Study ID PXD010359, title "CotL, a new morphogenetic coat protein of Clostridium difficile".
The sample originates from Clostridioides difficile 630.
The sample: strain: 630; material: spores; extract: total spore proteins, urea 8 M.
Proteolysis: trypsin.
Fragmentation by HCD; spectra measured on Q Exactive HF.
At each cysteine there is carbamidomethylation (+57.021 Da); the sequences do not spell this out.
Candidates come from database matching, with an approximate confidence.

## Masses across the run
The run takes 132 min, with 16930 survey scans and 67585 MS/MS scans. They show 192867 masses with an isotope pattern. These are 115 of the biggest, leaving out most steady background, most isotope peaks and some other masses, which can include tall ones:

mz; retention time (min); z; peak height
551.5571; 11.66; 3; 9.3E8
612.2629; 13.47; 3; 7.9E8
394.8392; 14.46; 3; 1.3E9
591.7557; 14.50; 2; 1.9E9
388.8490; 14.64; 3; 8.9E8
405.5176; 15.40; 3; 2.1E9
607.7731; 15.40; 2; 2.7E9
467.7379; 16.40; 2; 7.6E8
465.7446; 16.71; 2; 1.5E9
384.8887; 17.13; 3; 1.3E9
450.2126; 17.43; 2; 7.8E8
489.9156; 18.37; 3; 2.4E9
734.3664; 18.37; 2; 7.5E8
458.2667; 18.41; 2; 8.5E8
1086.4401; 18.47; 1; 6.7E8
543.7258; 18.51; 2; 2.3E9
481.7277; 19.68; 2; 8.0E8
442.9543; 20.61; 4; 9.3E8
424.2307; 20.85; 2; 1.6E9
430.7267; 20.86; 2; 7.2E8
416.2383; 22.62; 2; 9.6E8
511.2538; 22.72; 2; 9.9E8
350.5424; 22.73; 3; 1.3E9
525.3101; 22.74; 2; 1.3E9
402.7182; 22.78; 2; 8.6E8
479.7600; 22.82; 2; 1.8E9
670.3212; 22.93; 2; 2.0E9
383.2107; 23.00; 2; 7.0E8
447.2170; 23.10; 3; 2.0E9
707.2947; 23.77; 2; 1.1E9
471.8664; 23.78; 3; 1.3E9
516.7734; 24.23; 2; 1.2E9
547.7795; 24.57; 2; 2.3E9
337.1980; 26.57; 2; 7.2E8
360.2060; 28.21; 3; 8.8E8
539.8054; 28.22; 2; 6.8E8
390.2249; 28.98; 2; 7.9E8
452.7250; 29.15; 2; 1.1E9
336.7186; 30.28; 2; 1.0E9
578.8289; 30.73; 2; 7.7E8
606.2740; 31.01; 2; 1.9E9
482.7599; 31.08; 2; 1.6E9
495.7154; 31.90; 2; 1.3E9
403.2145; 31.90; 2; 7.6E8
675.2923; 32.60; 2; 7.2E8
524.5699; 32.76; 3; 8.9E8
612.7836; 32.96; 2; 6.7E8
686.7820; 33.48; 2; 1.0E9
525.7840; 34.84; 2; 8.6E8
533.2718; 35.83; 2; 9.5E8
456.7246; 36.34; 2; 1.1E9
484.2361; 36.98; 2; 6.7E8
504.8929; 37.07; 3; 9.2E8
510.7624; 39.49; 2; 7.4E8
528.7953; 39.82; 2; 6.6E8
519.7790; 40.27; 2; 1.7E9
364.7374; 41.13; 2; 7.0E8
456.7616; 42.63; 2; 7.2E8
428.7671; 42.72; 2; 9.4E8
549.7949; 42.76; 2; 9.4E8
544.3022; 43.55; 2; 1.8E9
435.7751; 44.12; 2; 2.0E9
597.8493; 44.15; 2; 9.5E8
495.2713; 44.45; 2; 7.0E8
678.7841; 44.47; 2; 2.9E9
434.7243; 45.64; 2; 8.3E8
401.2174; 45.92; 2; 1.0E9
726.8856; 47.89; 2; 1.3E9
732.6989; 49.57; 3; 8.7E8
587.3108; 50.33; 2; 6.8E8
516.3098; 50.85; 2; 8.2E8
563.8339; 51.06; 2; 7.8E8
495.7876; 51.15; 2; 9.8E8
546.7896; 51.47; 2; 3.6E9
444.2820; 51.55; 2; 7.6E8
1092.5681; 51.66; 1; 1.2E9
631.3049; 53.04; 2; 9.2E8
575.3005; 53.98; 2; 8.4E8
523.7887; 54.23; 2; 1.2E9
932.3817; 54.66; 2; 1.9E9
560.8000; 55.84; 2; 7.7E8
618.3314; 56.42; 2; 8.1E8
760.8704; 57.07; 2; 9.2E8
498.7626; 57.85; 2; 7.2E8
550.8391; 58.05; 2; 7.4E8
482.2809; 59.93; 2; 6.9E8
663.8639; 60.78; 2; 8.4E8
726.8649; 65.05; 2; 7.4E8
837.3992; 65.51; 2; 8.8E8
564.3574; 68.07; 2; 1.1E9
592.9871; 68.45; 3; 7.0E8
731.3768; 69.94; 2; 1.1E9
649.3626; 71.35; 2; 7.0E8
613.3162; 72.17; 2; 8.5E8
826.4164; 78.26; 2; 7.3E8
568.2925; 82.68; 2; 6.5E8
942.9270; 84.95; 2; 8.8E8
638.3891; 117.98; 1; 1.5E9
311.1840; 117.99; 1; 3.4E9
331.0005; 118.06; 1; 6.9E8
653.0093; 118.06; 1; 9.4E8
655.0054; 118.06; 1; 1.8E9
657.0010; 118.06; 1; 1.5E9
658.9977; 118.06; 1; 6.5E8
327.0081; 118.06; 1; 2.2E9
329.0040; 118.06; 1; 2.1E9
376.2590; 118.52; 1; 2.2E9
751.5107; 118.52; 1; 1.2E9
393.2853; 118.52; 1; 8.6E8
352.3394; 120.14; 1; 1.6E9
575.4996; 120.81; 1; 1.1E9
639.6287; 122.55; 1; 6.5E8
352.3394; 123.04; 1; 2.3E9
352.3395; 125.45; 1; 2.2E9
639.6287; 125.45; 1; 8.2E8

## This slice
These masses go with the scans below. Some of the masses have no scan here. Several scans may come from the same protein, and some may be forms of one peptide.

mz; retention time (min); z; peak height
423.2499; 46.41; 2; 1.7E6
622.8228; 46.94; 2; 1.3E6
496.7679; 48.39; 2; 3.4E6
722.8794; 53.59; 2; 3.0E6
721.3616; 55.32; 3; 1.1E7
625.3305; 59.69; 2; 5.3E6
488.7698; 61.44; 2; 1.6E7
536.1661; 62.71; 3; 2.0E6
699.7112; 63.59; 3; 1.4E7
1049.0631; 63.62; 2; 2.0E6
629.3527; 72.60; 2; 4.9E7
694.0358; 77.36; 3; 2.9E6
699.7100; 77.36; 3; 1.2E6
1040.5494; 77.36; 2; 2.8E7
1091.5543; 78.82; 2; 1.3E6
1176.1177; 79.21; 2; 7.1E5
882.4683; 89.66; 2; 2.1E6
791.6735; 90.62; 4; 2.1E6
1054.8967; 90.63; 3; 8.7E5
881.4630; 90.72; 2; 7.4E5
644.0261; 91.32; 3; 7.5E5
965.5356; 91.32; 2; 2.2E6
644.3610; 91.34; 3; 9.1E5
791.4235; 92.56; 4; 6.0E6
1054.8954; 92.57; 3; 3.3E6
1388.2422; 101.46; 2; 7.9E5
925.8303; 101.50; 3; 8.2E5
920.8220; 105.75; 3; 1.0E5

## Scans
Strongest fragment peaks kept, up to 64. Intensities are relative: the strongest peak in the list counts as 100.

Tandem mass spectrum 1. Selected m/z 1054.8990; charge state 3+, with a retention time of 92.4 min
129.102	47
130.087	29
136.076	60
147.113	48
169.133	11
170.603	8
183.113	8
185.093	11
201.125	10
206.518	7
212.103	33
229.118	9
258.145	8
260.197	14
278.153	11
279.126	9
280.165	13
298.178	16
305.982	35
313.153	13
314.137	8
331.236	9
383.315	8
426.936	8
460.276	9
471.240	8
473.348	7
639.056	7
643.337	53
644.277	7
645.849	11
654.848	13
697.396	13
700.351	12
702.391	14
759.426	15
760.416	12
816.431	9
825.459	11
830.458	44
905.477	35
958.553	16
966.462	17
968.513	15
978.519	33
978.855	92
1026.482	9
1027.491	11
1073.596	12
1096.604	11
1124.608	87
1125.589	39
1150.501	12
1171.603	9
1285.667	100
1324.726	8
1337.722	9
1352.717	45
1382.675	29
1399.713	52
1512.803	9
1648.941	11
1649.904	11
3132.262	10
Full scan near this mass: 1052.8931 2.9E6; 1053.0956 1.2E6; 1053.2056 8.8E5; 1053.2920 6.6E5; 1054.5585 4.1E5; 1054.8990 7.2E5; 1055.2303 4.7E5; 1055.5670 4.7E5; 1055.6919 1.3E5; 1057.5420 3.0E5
Peak annotations:
y12	1285.667
y12^2	643.337
y13	1399.713
y1	147.113
y1-18	129.102
b13	1352.717
y8	830.458
y17^2	905.477
b19-18^2	978.519
PN internal	212.103
y13-17	1382.675
y1-17	130.087
a3	298.178
y9	958.553
y7	759.426
y6	702.391
y2	260.197
PNT internal	313.153
y13^2	700.351
y10	1073.596
PS internal	185.093
b16^2	825.459
b16	1649.904
a2	201.125
y3	331.236
y4	460.276
y14	1512.803
b2	229.118
b16-18^2	816.431
y11-17	1171.603
a13	1324.726
Likeliest peptide: LDPNTGTLIRDGVPSIINPDDKAGLEEAIK isolated at M+1 (0.90)
Protein: Electron transfer flavoprotein small subunit (etfB3, Q18AQ6)

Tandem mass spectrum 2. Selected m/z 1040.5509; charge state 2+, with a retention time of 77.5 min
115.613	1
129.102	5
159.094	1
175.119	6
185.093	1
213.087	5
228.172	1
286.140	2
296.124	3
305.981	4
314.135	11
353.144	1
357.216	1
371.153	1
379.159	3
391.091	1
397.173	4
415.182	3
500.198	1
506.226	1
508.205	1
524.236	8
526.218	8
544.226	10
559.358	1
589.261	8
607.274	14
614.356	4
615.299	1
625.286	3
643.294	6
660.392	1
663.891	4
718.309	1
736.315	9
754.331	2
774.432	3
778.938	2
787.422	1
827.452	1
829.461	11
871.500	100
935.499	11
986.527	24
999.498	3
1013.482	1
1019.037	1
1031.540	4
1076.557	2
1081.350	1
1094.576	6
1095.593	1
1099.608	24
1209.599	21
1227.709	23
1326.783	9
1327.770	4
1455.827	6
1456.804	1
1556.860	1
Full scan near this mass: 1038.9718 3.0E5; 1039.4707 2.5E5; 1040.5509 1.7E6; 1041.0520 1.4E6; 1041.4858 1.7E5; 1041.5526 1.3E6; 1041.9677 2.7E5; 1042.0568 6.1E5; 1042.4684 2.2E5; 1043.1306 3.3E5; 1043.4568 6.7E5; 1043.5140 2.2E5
Peak annotations:
y8	871.500
y10	1099.608
y9	986.527
y11	1227.709
b11	1209.599
b6-18	607.274
y17^2	935.499
PDT internal	314.135
y15^2	829.461
PDTTE internal	544.226
b7-18	736.315
y12	1326.783
b5	524.236
y1	175.119
b10	1094.576
y13	1455.827
PDTTEV internal	643.294
PD internal	213.087
y12^2	663.891
parent-18^2	1031.540
y11^2	614.356
PDT-18 internal	296.124
PDTT internal	415.182
b6	625.286
b10-18	1076.557
b7	754.331
y14^2	778.938
y14	1556.860
PD-28 internal	185.093
b5-18	506.226
EVK internal	357.216
VK internal	228.172
y5	559.358
Likeliest peptide: (-17.03)-QVPDTTEVKLDPNTGTLIR (0.99)
Protein: Electron transfer flavoprotein small subunit (etfB3, Q18AQ6)

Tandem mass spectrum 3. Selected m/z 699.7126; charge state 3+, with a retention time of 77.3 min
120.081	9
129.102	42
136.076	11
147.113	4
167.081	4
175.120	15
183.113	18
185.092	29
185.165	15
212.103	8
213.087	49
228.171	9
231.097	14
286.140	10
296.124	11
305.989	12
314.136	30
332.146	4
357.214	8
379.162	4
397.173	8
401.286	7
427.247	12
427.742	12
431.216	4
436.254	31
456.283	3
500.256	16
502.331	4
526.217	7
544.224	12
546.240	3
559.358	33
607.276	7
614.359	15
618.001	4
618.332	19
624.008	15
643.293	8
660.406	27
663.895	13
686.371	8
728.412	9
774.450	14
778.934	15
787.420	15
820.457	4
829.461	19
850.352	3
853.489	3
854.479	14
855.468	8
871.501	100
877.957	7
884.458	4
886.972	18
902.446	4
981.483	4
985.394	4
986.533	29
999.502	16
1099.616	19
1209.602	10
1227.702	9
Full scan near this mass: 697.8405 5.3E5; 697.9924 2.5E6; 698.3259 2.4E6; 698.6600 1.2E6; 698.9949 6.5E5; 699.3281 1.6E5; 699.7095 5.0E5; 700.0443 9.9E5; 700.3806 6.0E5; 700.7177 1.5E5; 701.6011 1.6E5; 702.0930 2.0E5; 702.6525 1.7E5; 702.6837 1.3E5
Relative to scan 2, this peptide measures about 17.03 Da heavier. Recurring here: scan 2's y8, y9, y10, y11, y11^2, y12^2, y14^2 and y15^2.
Peak annotations:
y8	871.501
PD internal	213.087
y5	559.358
y8^2	436.254
PDT internal	314.136
y9	986.533
PD-28 internal	185.092
y6	660.406
y15^2	829.461
y10	1099.616
y16^2	886.972
y1	175.120
y14^2	778.934
y11^2	614.359
y8-17	854.479
y7	774.450
TE internal	231.097
y12^2	663.895
y8-18^2	427.247
PDTTE internal	544.224
y8-17^2	427.742
PDT-18 internal	296.124
b11-17	1209.602
VK internal	228.171
y13^2	728.412
y11	1227.702
EVK internal	357.214
PN internal	212.103
PDTTEV internal	643.293
y3	401.286
y16-18^2	877.957
b9-17	981.483
y15-18^2	820.457
y4	502.331
TTE internal	332.146
TTEV internal	431.216
y8-18	853.489
VKLD internal	456.283
Likeliest peptide: QVPDTTEVKLDPNTGTLIR (0.99)
Protein: Electron transfer flavoprotein small subunit (etfB3, Q18AQ6)

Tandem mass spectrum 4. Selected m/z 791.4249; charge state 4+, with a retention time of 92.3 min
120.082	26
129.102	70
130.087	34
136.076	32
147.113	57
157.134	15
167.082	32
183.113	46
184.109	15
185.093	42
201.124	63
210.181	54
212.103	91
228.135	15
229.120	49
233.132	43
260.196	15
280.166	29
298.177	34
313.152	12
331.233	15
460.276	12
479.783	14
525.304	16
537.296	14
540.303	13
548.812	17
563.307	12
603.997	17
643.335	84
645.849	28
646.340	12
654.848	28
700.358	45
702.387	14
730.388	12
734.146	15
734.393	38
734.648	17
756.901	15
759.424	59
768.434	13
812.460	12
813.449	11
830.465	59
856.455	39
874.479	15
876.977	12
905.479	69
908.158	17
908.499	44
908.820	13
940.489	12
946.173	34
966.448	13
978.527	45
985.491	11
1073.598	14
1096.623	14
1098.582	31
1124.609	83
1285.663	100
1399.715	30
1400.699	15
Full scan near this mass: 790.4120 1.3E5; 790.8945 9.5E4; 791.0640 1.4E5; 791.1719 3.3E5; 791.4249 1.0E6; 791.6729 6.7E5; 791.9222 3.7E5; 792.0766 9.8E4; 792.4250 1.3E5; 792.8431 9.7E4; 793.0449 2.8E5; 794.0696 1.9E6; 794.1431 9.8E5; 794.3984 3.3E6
Peak annotations:
y12	1285.663
PN internal	212.103
y12^2	643.335
y1-18	129.102
y17^2	905.479
a2	201.124
y7	759.424
y8	830.465
y1	147.113
b2	229.120
y13^2	700.358
y28^3	978.527
y26^3 13C	908.499
PS internal	185.093
y28^4 13C	734.393
y1-17	130.087
y27^3	946.173
a3	298.177
PS-18 internal	167.082
y13	1399.715
y28^4 13C2	734.648
y17^3	603.997
y26^3	908.158
PSIIN internal	525.304
y14^2	756.901
y2	260.196
y28^4	734.146
PN-28 internal	184.109
y25^3	874.479
y3	331.233
IN internal	228.135
y9^2	479.783
y10	1073.598
y10^2	537.296
y8-18	812.460
PNT internal	313.152
y4	460.276
y15^2	813.449
Likeliest peptide: LDPNTGTLIRDGVPSIINPDDKAGLEEAIK isolated at M+1 (0.98)
Protein: Electron transfer flavoprotein small subunit (etfB3, Q18AQ6)

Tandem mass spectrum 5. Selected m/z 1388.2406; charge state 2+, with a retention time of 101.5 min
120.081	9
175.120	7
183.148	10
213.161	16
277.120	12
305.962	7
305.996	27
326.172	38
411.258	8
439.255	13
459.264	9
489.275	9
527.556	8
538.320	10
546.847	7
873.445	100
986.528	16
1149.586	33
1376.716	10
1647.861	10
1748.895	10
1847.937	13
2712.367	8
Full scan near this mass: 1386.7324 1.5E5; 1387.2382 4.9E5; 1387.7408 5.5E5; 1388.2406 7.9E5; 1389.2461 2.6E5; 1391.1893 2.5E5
Peak annotations:
y8	873.445
PID internal	326.172
y10	1149.586
y9	986.528
b2	213.161
PIDI internal	439.255
y17	1847.937
FE internal	277.120
y16	1748.895
y15	1647.861
y12	1376.716
b4	489.275
imm(F)	120.081
y4	459.264
y1	175.120
Likeliest peptide: IVFEPIDIVTGN(+0.98)VNIYLPTSEGLNR isolated at M+1 (0.85)
Protein: Subtilisin-like serine germination related protease (cspBA, Q185B9)

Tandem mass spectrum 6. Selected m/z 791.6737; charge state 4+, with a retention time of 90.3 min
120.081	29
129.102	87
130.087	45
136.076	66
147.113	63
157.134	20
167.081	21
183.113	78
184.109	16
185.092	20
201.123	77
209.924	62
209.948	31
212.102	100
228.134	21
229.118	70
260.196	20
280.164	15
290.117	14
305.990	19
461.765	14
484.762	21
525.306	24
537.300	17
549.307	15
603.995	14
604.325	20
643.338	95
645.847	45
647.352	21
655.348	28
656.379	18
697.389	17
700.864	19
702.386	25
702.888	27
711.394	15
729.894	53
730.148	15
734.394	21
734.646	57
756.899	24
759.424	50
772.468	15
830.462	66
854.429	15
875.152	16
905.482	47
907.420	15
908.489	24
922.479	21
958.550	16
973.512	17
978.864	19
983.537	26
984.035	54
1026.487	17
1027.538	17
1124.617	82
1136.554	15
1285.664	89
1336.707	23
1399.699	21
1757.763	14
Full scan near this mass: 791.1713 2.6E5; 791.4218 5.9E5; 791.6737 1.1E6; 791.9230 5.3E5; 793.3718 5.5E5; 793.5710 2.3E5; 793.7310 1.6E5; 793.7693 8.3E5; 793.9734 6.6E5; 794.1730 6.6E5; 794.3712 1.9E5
Peak annotations:
y12^2	643.338
y12	1285.664
y1-18	129.102
a2	201.123
b2	229.118
y8	830.462
y1	147.113
y19^2 13C	984.035
y7	759.424
y17^2	905.482
y1-17	130.087
y19^2	983.537
b9-17	908.489
PSIIN internal	525.306
y14^2	756.899
y13	1399.699
y17^3 13C	604.325
y2	260.196
y10^2	537.300
y9	958.550
y17^3	603.995
Likeliest peptide: LDPNTGTLIRDGVPSIINPDDKAGLEEAIK isolated at M+2 (0.85)
Protein: Electron transfer flavoprotein small subunit (etfB3, Q18AQ6)

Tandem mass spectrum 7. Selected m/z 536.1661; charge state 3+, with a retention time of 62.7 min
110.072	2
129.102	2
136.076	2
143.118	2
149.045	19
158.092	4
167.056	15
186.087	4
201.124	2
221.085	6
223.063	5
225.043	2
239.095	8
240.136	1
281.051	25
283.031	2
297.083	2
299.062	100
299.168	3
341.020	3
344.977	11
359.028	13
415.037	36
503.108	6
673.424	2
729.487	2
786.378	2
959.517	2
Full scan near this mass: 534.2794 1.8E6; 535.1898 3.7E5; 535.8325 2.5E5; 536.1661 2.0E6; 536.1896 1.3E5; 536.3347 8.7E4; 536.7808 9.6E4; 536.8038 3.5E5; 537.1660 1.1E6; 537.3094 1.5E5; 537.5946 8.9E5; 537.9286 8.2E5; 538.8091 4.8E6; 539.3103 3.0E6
Peak annotations: no assignments
Likeliest peptide: no reliable match

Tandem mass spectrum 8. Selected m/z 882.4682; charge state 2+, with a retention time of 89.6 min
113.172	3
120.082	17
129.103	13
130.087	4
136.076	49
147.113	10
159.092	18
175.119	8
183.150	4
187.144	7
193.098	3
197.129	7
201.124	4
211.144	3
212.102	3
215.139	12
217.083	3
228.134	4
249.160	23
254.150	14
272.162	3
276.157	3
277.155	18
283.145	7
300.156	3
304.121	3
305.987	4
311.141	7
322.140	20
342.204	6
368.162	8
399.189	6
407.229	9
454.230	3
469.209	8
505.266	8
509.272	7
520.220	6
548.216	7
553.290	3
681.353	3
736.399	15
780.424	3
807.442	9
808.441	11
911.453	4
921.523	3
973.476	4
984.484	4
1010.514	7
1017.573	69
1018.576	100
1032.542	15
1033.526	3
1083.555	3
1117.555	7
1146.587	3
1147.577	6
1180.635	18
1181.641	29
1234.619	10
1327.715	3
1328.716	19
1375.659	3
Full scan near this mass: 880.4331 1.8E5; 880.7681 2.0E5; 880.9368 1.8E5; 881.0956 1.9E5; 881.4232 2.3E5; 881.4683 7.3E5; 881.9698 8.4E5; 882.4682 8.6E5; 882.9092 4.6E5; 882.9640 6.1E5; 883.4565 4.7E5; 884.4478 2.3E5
Peak annotations:
y9 13C	1018.576
y9	1017.573
imm(Y)	136.076
y10 13C	1181.641
TGY internal	322.140
y11 13C	1328.716
y10	1180.635
imm(F)	120.082
y6	736.399
b3-18	254.150
b2	215.139
y7 13C	808.441
y7	807.442
TGYF internal	469.209
y1	175.119
GYF internal	368.162
b2-18	197.129
a2	187.144
y11	1327.715
b3	272.162
Likeliest peptide: ITGYFYPIAPYSLTR isolated at M+2 (0.99)
Protein: Subtilisin-like serine germination related protease (cspBA, Q185B9)

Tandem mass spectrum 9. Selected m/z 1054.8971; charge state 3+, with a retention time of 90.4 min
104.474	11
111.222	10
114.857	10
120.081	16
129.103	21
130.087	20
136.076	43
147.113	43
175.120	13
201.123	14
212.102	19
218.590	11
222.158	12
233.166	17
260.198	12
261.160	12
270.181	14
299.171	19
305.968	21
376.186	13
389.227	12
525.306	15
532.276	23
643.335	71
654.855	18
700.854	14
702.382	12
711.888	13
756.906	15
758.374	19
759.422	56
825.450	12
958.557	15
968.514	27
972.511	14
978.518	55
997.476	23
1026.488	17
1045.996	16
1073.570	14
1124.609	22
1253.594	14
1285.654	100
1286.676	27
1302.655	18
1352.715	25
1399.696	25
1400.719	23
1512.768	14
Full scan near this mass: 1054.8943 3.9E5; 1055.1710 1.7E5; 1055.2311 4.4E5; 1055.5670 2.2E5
Peak annotations:
y12	1285.654
y12^2	643.335
y7	759.422
b19-18^2	978.518
y1	147.113
b13	1352.715
y13	1399.696
y1-18	129.103
y1-17	130.087
PN internal	212.102
y14^2	756.906
y9	958.557
PSIIN internal	525.306
y10	1073.570
y14	1512.768
a2	201.123
b16^2	825.450
y2	260.198
Likeliest peptide: LDPNTGTLIRDGVPSIINPDDKAGLEEAIK isolated at M+1 (0.90)
Protein: Electron transfer flavoprotein small subunit (etfB3, Q18AQ6)

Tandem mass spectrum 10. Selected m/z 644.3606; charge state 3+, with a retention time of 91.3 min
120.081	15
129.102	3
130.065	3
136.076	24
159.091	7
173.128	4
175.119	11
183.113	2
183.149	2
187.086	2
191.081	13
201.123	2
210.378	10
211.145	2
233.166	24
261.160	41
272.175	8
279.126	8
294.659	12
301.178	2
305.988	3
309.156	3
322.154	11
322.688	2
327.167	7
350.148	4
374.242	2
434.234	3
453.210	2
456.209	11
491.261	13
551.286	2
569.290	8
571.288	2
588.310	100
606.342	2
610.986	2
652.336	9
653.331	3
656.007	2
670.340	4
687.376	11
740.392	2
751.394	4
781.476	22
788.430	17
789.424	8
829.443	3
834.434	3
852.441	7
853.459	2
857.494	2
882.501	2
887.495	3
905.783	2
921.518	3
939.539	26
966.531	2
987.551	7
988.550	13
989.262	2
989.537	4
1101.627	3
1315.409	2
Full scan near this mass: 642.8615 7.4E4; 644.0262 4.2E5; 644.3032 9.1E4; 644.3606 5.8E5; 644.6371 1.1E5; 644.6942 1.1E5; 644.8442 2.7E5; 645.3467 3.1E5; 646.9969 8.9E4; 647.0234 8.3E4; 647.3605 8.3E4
Peak annotations:
y6	588.310
b2	261.160
a2	233.166
y8	788.430
imm(F)	120.081
y5	491.261
y10	988.550
y6^2	294.659
y1	175.119
PTQE internal	456.209
y7	687.376
PTQEL internal	569.290
PTQ internal	327.167
TV-28 internal	173.128
y7-17	670.340
PTQ-18 internal	309.156
y9	887.495
b7	829.443
y4	434.234
y11	1101.627
TV internal	201.123
TV-18 internal	183.113
b3	374.242
y6-17	571.288
IP-28 internal	183.149
IP internal	211.145
Likeliest peptide: FLIPTQELTVTVPGTASR isolated at M+1 (0.99)
Protein: Subtilisin-like serine germination related protease (cspBA, Q185B9)

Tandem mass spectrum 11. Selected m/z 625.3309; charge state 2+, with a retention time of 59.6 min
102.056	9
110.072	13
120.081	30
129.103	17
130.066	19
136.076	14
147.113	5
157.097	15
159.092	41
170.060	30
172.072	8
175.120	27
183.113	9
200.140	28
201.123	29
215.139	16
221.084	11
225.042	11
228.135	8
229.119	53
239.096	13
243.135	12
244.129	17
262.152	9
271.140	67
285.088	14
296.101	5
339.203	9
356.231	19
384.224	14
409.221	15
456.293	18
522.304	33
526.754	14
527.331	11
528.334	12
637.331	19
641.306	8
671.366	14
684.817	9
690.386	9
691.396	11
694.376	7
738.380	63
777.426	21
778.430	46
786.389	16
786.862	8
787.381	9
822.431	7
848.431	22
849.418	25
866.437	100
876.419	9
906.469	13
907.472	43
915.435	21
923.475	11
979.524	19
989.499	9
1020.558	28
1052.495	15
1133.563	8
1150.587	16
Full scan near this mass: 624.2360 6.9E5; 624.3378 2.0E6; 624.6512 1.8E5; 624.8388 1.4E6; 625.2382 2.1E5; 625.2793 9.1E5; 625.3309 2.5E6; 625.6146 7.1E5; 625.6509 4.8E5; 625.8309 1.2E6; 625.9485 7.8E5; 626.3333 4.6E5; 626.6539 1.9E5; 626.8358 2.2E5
Peak annotations:
y7	866.437
b3	271.140
y6	738.380
y4	522.304
imm(F)	120.081
y1	175.120
y7-17	849.418
y7-18	848.431
a4	356.231
y8	979.524
y5	637.331
a2	129.103
y10	1150.587
b2	157.097
y3	409.221
b4	384.224
y2	262.152
y10-17	1133.563
Likeliest peptide: VGNIQTDIFSR (0.99)
Protein: Subtilisin-like serine germination related protease (cspBA, Q185B9)

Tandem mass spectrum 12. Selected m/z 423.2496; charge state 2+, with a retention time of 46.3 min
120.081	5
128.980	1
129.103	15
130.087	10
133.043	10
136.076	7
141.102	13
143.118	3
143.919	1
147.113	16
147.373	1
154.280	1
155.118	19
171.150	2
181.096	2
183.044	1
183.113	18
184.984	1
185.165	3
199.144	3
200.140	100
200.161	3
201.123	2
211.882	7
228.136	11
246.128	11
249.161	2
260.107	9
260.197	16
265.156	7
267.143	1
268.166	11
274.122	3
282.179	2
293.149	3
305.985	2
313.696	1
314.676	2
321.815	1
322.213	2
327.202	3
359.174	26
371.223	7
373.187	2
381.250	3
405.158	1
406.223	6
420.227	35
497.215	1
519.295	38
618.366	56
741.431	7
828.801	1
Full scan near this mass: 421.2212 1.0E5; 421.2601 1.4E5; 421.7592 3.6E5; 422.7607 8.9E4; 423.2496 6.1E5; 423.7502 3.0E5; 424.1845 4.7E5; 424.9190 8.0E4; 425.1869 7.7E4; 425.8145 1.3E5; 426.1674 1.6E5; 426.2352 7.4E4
Peak annotations:
a2	200.140
y5	618.366
y4	519.295
y3	420.227
VVC internal	359.174
y2	260.197
y1	147.113
y1-18	129.103
CI-28 internal	246.128
b2	228.136
y1-17	130.087
imm(C(cam))	133.043
VC internal	260.107
b3	327.202
VV internal	199.144
CI internal	274.122
VCI internal	373.187
VV-28 internal	171.150
Likeliest peptide: NIVVCIK (0.80); or NIVVCLK (0.15)
Mass alone cannot separate the I and L versions.
Protein: Electron transfer flavoprotein small subunit (etfB3, Q18AQ6)

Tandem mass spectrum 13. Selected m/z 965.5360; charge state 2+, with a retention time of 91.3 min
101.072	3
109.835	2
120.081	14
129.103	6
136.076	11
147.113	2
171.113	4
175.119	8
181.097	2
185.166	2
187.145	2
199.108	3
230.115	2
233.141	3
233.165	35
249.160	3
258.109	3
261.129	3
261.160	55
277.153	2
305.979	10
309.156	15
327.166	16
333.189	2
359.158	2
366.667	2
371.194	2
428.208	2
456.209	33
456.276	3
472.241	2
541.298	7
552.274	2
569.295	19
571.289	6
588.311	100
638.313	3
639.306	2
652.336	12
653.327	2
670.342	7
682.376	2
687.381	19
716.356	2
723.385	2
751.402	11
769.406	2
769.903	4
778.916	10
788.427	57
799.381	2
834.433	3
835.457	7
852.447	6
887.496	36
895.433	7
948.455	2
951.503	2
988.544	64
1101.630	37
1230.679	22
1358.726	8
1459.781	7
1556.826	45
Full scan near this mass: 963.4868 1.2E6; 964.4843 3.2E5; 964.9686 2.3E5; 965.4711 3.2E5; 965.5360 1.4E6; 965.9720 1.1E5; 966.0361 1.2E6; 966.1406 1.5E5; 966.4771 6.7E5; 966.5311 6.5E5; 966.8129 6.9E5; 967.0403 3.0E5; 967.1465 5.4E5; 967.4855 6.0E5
Peak annotations:
y6	588.311
y10	988.544
y8	788.427
b2	261.160
y15	1556.826
y11	1101.630
y9	887.496
a2	233.165
PTQE internal	456.209
y12	1230.679
PTQEL internal	569.295
y7	687.381
PTQ internal	327.166
PTQ-18 internal	309.156
imm(F)	120.081
y15^2	778.916
y1	175.119
y13	1358.726
PTQELT internal	670.342
y16^2	835.457
y14	1459.781
y6-17	571.289
PT-28 internal	171.113
y15-18^2	769.903
imm(Q)	101.072
PT internal	199.108
QE internal	258.109
QEL internal	371.194
TQE internal	359.158
TQ internal	230.115
y3	333.189
PT-18 internal	181.097
TQEL internal	472.241
Likeliest peptide: FLIPTQELTVTVPGTASR (0.99)
Protein: Subtilisin-like serine germination related protease (cspBA, Q185B9)

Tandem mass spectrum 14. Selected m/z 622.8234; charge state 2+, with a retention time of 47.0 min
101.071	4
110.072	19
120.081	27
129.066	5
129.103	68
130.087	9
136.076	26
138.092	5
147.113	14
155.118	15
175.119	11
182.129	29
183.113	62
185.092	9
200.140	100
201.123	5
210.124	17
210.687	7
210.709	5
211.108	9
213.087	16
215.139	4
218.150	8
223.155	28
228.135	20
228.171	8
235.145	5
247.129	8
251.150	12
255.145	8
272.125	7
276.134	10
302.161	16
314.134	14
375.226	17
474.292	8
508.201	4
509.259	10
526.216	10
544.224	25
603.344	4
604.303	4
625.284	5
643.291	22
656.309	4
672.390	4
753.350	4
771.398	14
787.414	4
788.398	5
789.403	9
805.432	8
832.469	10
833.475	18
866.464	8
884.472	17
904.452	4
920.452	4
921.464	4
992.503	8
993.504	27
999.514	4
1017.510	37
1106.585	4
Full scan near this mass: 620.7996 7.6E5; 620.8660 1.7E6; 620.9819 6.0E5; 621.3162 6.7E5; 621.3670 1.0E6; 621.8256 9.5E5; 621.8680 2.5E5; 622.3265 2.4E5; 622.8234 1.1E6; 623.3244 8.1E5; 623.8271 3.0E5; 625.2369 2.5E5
Peak annotations:
a2	200.140
y9	1017.510
PDTTE internal	544.224
PDTTEV internal	643.291
b2	228.135
y3	375.226
b2-18	210.124
PDT internal	314.134
y9^2	509.259
b2-17	211.108
y7	805.432
y4	474.292
y2	247.129
y7-17	788.398
b6-17	625.284
b7-18	753.350
a1	101.071
y8 13C	921.464
y7-18	787.414
y8	920.452
Likeliest peptide: QVPDTTEVKLD (0.99)
Protein: Electron transfer flavoprotein small subunit (etfB3, Q18AQ6)

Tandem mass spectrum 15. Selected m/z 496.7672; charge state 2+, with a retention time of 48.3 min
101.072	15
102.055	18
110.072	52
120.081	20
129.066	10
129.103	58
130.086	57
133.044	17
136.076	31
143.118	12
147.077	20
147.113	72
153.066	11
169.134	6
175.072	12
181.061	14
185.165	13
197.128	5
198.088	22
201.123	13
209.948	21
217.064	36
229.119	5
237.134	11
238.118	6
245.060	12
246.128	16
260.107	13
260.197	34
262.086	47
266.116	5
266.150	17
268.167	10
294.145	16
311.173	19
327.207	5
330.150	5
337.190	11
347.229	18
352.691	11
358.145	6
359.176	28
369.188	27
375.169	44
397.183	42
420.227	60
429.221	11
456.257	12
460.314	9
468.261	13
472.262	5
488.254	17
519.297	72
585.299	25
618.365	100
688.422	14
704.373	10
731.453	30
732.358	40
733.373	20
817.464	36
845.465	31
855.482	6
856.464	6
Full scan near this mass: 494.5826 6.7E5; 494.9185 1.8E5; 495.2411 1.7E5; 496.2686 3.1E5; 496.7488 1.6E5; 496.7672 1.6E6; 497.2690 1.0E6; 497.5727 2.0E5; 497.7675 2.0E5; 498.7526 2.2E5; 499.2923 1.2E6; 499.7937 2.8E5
Peak annotations:
y5	618.365
y1	147.113
y4	519.297
y3	420.227
y1-18	129.103
y1-17	130.086
b2	262.086
b3	375.169
y2	260.197
y6	731.453
VVC internal	359.176
b2-64	198.088
b3-64	311.173
imm(C(cam))	133.044
parent-17^2	488.254
b2-17	245.060
b3-17	358.145
IVVC internal	472.262
Likeliest peptide: M(+15.99)NIVVCIK (0.80); or M(+15.99)NIVVCLK (0.15)
Mass alone cannot separate the I and L versions.
Protein: Electron transfer flavoprotein small subunit (etfB3, Q18AQ6)

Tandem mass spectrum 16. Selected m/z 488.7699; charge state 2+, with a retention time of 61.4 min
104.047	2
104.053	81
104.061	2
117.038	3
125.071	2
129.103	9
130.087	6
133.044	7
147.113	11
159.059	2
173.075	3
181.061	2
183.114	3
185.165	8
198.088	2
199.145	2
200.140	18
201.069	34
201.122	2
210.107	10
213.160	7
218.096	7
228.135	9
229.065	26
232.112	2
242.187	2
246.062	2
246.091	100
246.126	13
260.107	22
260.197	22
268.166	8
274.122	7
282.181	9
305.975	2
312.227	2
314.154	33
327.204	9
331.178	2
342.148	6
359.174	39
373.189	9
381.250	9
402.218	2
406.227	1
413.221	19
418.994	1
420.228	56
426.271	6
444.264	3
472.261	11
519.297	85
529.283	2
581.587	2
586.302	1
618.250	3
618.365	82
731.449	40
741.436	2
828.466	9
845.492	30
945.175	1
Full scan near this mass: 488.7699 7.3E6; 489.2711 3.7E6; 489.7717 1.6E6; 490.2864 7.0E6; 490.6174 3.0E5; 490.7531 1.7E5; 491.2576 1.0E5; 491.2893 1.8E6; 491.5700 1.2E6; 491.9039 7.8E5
Peak annotations:
b2	246.091
y4	519.297
y5	618.365
imm(M)	104.053
y3	420.228
y6	731.449
b3	359.174
y7	845.492
b2-17	229.065
VC internal	260.107
y2	260.197
NI-28 internal	200.140
CI-28 internal	246.126
y1	147.113
IVVC internal	472.261
VCI internal	373.189
NIV internal	327.204
y7-17	828.466
y1-18	129.103
NI internal	228.135
IV-28 internal	185.165
CI internal	274.122
a2	218.096
imm(C(cam))	133.044
IV internal	213.160
NIVV internal	426.271
y1-17	130.087
b3-17	342.148
IVV internal	312.227
VC-28 internal	232.112
a3	331.178
VV internal	199.145
y3-18	402.218
y2-18	242.187
Likeliest peptide: MNIVVCIK (0.80); or MNIVVCLK (0.15)
Mass alone cannot separate the I and L versions.
Protein: Electron transfer flavoprotein small subunit (etfB3, Q18AQ6)

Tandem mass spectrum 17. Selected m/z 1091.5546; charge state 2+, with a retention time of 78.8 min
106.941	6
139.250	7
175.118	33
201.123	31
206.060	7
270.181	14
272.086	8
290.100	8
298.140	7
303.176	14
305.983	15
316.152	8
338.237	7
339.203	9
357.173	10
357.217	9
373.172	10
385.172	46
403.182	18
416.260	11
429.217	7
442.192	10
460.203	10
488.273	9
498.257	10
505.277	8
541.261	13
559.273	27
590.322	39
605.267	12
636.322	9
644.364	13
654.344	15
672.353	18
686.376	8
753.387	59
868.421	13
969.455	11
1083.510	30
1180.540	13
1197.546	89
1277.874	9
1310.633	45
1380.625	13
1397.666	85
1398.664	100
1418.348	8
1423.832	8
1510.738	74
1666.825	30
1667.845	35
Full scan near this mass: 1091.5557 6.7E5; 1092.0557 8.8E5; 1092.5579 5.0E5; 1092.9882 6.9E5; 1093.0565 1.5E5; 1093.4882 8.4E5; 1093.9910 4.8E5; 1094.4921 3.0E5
Peak annotations:
y12 13C	1398.664
y10	1197.546
y12	1397.666
y13	1510.738
y6	753.387
b4-18	385.172
y11	1310.633
y5	590.322
y1	175.118
b2	201.123
y9	1083.510
y15	1666.825
b7	672.353
b4	403.182
b7-18	654.344
y2	303.176
LGV internal	270.181
y7	868.421
y10-17	1180.540
y12-17	1380.625
a7	644.364
y8	969.455
y3	416.260
b5-18	498.257
DSLG internal	373.172
b3	316.152
SDS internal	290.100
SDS-18 internal	272.086
b3-18	298.140
Likeliest peptide: ISDSLGVLSINNTDYSSIQR (0.99)
Protein: Subtilisin-like serine germination related protease (cspBA, Q185B9)

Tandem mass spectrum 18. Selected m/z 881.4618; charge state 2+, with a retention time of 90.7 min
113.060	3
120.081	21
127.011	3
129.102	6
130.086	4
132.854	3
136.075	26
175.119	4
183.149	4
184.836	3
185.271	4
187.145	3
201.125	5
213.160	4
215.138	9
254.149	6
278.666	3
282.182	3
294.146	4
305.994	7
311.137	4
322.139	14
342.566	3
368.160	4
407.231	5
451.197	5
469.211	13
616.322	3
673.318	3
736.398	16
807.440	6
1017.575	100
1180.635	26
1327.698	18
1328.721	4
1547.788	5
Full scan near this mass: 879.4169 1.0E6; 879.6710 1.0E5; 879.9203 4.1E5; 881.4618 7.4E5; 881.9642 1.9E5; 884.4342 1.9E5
Peak annotations:
y9	1017.575
y10	1180.635
imm(Y)	136.075
imm(F)	120.081
y11	1327.698
y6	736.398
TGY internal	322.139
TGYF internal	469.211
b2	215.138
y7	807.440
b3-18	254.149
y13	1547.788
SL internal	201.125
y1	175.119
GYF internal	368.160
YF internal	311.137
a2	187.145
PIA internal	282.182
Likeliest peptide: ITGYFYPIAPYSLTR (0.99)
Protein: Subtilisin-like serine germination related protease (cspBA, Q185B9)

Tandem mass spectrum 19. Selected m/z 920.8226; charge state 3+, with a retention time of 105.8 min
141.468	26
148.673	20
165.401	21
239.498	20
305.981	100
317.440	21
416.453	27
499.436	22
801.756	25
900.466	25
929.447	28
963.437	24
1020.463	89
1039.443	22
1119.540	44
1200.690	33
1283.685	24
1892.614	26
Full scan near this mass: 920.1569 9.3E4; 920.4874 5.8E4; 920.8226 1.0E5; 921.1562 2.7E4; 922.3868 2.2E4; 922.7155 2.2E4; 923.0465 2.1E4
Peak annotations: no assignments
Likeliest peptide: no confident match

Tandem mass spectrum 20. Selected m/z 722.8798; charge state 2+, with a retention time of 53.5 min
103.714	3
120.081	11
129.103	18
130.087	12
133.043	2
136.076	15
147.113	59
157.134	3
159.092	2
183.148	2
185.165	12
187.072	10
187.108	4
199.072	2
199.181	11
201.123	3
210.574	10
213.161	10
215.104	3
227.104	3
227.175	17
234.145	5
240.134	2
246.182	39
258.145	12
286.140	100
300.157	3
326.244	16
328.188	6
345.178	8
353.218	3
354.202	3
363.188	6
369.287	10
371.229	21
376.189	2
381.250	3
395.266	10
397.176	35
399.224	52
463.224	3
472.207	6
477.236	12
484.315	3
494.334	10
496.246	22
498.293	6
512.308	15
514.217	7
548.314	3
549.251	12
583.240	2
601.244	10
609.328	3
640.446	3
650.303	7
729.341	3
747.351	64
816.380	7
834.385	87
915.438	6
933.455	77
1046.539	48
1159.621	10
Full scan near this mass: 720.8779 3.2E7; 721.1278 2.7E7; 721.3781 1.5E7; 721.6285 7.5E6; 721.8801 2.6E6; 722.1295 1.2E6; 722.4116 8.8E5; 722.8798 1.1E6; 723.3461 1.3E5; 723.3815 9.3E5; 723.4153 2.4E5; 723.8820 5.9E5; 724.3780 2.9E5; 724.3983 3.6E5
Peak annotations:
b3	286.140
y8	834.385
y9	933.455
y7	747.351
y1	147.113
b4	399.224
y10	1046.539
a4	371.229
y1-18	129.103
II internal	227.175
VII internal	326.244
b5	512.308
VI-28 internal	185.165
a3	258.145
y5	549.251
y1-17	130.087
II-28 internal	199.181
PTGEES internal	601.244
VI internal	213.161
b2	187.072
y11	1159.621
y3-18	345.178
PTGEE internal	514.217
y6	650.303
y8-18	816.380
y3	363.188
DVI internal	328.188
y9-18	915.438
y2	234.145
VS internal	187.108
y7-18	729.341
DV internal	215.104
a5	484.315
Likeliest peptide: ADVIIVSPTGEESK (0.99)
Protein: Subtilisin-like serine germination related protease (cspBA, Q185B9)

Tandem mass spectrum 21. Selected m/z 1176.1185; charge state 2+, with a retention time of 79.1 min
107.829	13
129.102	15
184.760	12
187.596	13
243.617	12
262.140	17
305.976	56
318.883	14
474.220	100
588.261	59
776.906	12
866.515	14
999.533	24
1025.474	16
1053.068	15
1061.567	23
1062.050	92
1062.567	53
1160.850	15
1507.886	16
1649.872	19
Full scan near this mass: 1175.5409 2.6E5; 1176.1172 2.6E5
Peak annotations:
y4	474.220
y5	588.261
y20^2	1061.567
b16	1649.872
y2	262.140
y1-18	129.102
Likeliest peptide: LDPNTGTLIRDGVPSIINPDDK isolated at M+1 (0.60)
Protein: Electron transfer flavoprotein small subunit (etfB3, Q18AQ6), if the peptide is right

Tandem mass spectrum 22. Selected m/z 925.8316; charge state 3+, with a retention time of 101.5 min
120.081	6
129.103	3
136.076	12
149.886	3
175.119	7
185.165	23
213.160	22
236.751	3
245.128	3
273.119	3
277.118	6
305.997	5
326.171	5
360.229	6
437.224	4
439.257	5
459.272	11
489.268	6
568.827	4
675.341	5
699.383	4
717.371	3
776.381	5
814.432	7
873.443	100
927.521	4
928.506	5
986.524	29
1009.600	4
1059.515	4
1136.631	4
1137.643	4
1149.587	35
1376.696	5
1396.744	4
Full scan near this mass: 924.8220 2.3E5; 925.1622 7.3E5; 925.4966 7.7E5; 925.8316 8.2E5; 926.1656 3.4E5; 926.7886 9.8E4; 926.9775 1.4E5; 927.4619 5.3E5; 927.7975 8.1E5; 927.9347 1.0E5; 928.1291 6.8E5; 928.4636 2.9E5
Peak annotations:
y8	873.443
y10	1149.587
y9	986.524
a2	185.165
b2	213.160
imm(Y)	136.076
y4	459.272
b7	814.432
y1	175.119
b3	360.229
FE internal	277.118
b4	489.268
imm(F)	120.081
PIDI internal	439.257
y12	1376.696
y7	776.381
PID internal	326.171
y6	675.341
b8	927.521
y8^2	437.224
TGN internal	273.119
Likeliest peptide: IVFEPIDIVTGNVNIYLPTSEGLNR isolated at M+2 (0.98)
Protein: Subtilisin-like serine germination related protease (cspBA, Q185B9)

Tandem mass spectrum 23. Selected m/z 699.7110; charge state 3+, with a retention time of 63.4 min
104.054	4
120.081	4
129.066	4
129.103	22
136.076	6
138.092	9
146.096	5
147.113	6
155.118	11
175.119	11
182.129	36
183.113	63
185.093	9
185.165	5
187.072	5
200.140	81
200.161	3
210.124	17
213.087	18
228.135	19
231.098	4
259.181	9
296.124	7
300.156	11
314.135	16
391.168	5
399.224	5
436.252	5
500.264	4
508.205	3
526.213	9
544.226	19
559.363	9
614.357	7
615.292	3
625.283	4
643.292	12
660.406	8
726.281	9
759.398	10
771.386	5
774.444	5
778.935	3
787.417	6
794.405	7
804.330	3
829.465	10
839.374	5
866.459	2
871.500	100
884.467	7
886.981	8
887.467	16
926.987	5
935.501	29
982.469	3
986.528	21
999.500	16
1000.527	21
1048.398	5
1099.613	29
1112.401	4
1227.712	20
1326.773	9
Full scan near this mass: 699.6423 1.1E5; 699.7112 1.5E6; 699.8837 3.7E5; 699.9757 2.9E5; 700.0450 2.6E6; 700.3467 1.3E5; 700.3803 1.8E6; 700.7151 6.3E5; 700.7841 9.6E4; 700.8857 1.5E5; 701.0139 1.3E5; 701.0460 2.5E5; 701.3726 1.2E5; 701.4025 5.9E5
Same precursor as scan 3, but 14 min earlier. Recurring here: that scan's y8^2, y9, y10, y11, y11^2, y14^2, y15^2 and y16^2.
Peak annotations:
y8	871.500
a2	200.140
y17^2	935.501
y10	1099.613
y9	986.528
y11	1227.712
b2	228.135
PDTTE internal	544.226
PD internal	213.087
b2-18	210.124
PDT internal	314.135
PDTTEV internal	643.292
y1	175.119
y15^2	829.465
y12	1326.773
PD-28 internal	185.093
y5	559.363
y6	660.406
y16^2	886.981
y11^2	614.357
PDT-18 internal	296.124
y7	774.444
y17-17^2	926.987
y8^2	436.252
b6-17	625.283
TE internal	231.098
y14^2	778.935
Likeliest peptide: QVPDTTEVKLDPNTGTLIR (0.99)
Protein: Electron transfer flavoprotein small subunit (etfB3, Q18AQ6)

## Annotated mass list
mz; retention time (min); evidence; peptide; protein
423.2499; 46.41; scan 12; NIVVCIK (I or L uncertain); etfB3
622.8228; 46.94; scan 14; QVPDTTEVKLD; etfB3
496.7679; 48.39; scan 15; M(+15.99)NIVVCIK (I or L uncertain); etfB3
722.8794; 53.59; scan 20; ADVIIVSPTGEESK; cspBA
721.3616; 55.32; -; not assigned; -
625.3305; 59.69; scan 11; VGNIQTDIFSR; cspBA
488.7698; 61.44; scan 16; MNIVVCIK (I or L uncertain); etfB3
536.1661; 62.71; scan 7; not assigned; -
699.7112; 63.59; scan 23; QVPDTTEVKLDPNTGTLIR; etfB3
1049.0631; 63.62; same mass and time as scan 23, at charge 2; QVPDTTEVKLDPNTGTLIR; etfB3
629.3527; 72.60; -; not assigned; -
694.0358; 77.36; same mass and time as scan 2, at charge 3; (-17.03)-QVPDTTEVKLDPNTGTLIR; etfB3
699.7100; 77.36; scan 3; QVPDTTEVKLDPNTGTLIR; etfB3
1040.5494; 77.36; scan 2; (-17.03)-QVPDTTEVKLDPNTGTLIR; etfB3
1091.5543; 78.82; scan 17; ISDSLGVLSINNTDYSSIQR; cspBA
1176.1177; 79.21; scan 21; LDPNTGTLIRDGVPSIINPDDK isolated at M+1 (uncertain); etfB3, if the peptide is right
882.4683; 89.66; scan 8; ITGYFYPIAPYSLTR isolated at M+2; cspBA
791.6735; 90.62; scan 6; LDPNTGTLIRDGVPSIINPDDKAGLEEAIK isolated at M+2; etfB3
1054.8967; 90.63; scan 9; LDPNTGTLIRDGVPSIINPDDKAGLEEAIK isolated at M+1; etfB3
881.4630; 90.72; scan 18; ITGYFYPIAPYSLTR; cspBA
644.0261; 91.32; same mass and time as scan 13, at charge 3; FLIPTQELTVTVPGTASR; cspBA
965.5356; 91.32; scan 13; FLIPTQELTVTVPGTASR; cspBA
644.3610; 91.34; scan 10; FLIPTQELTVTVPGTASR isolated at M+1; cspBA
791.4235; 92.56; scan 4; LDPNTGTLIRDGVPSIINPDDKAGLEEAIK isolated at M+1; etfB3
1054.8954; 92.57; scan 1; LDPNTGTLIRDGVPSIINPDDKAGLEEAIK isolated at M+1; etfB3
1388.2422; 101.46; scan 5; IVFEPIDIVTGN(+0.98)VNIYLPTSEGLNR isolated at M+1; cspBA
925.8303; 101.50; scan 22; IVFEPIDIVTGNVNIYLPTSEGLNR isolated at M+2; cspBA
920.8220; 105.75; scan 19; not assigned; -

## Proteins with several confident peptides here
- Scans 1, 2, 3, 4, 6, 9, 12, 14, 15, 16 and 23: 5 peptides of Electron transfer flavoprotein small subunit (etfB3, Q18AQ6). These scans cover residues 1-47 of its 260 residues. Scan 21 may belong here too.
- Scans 5, 8, 10, 11, 13, 17, 18, 20 and 22: 6 peptides of Subtilisin-like serine germination related protease (cspBA, Q185B9). These scans cover residues 182-192, 328-342, 361-385, 389-406, 614-633 and 900-913 of its 1132 residues.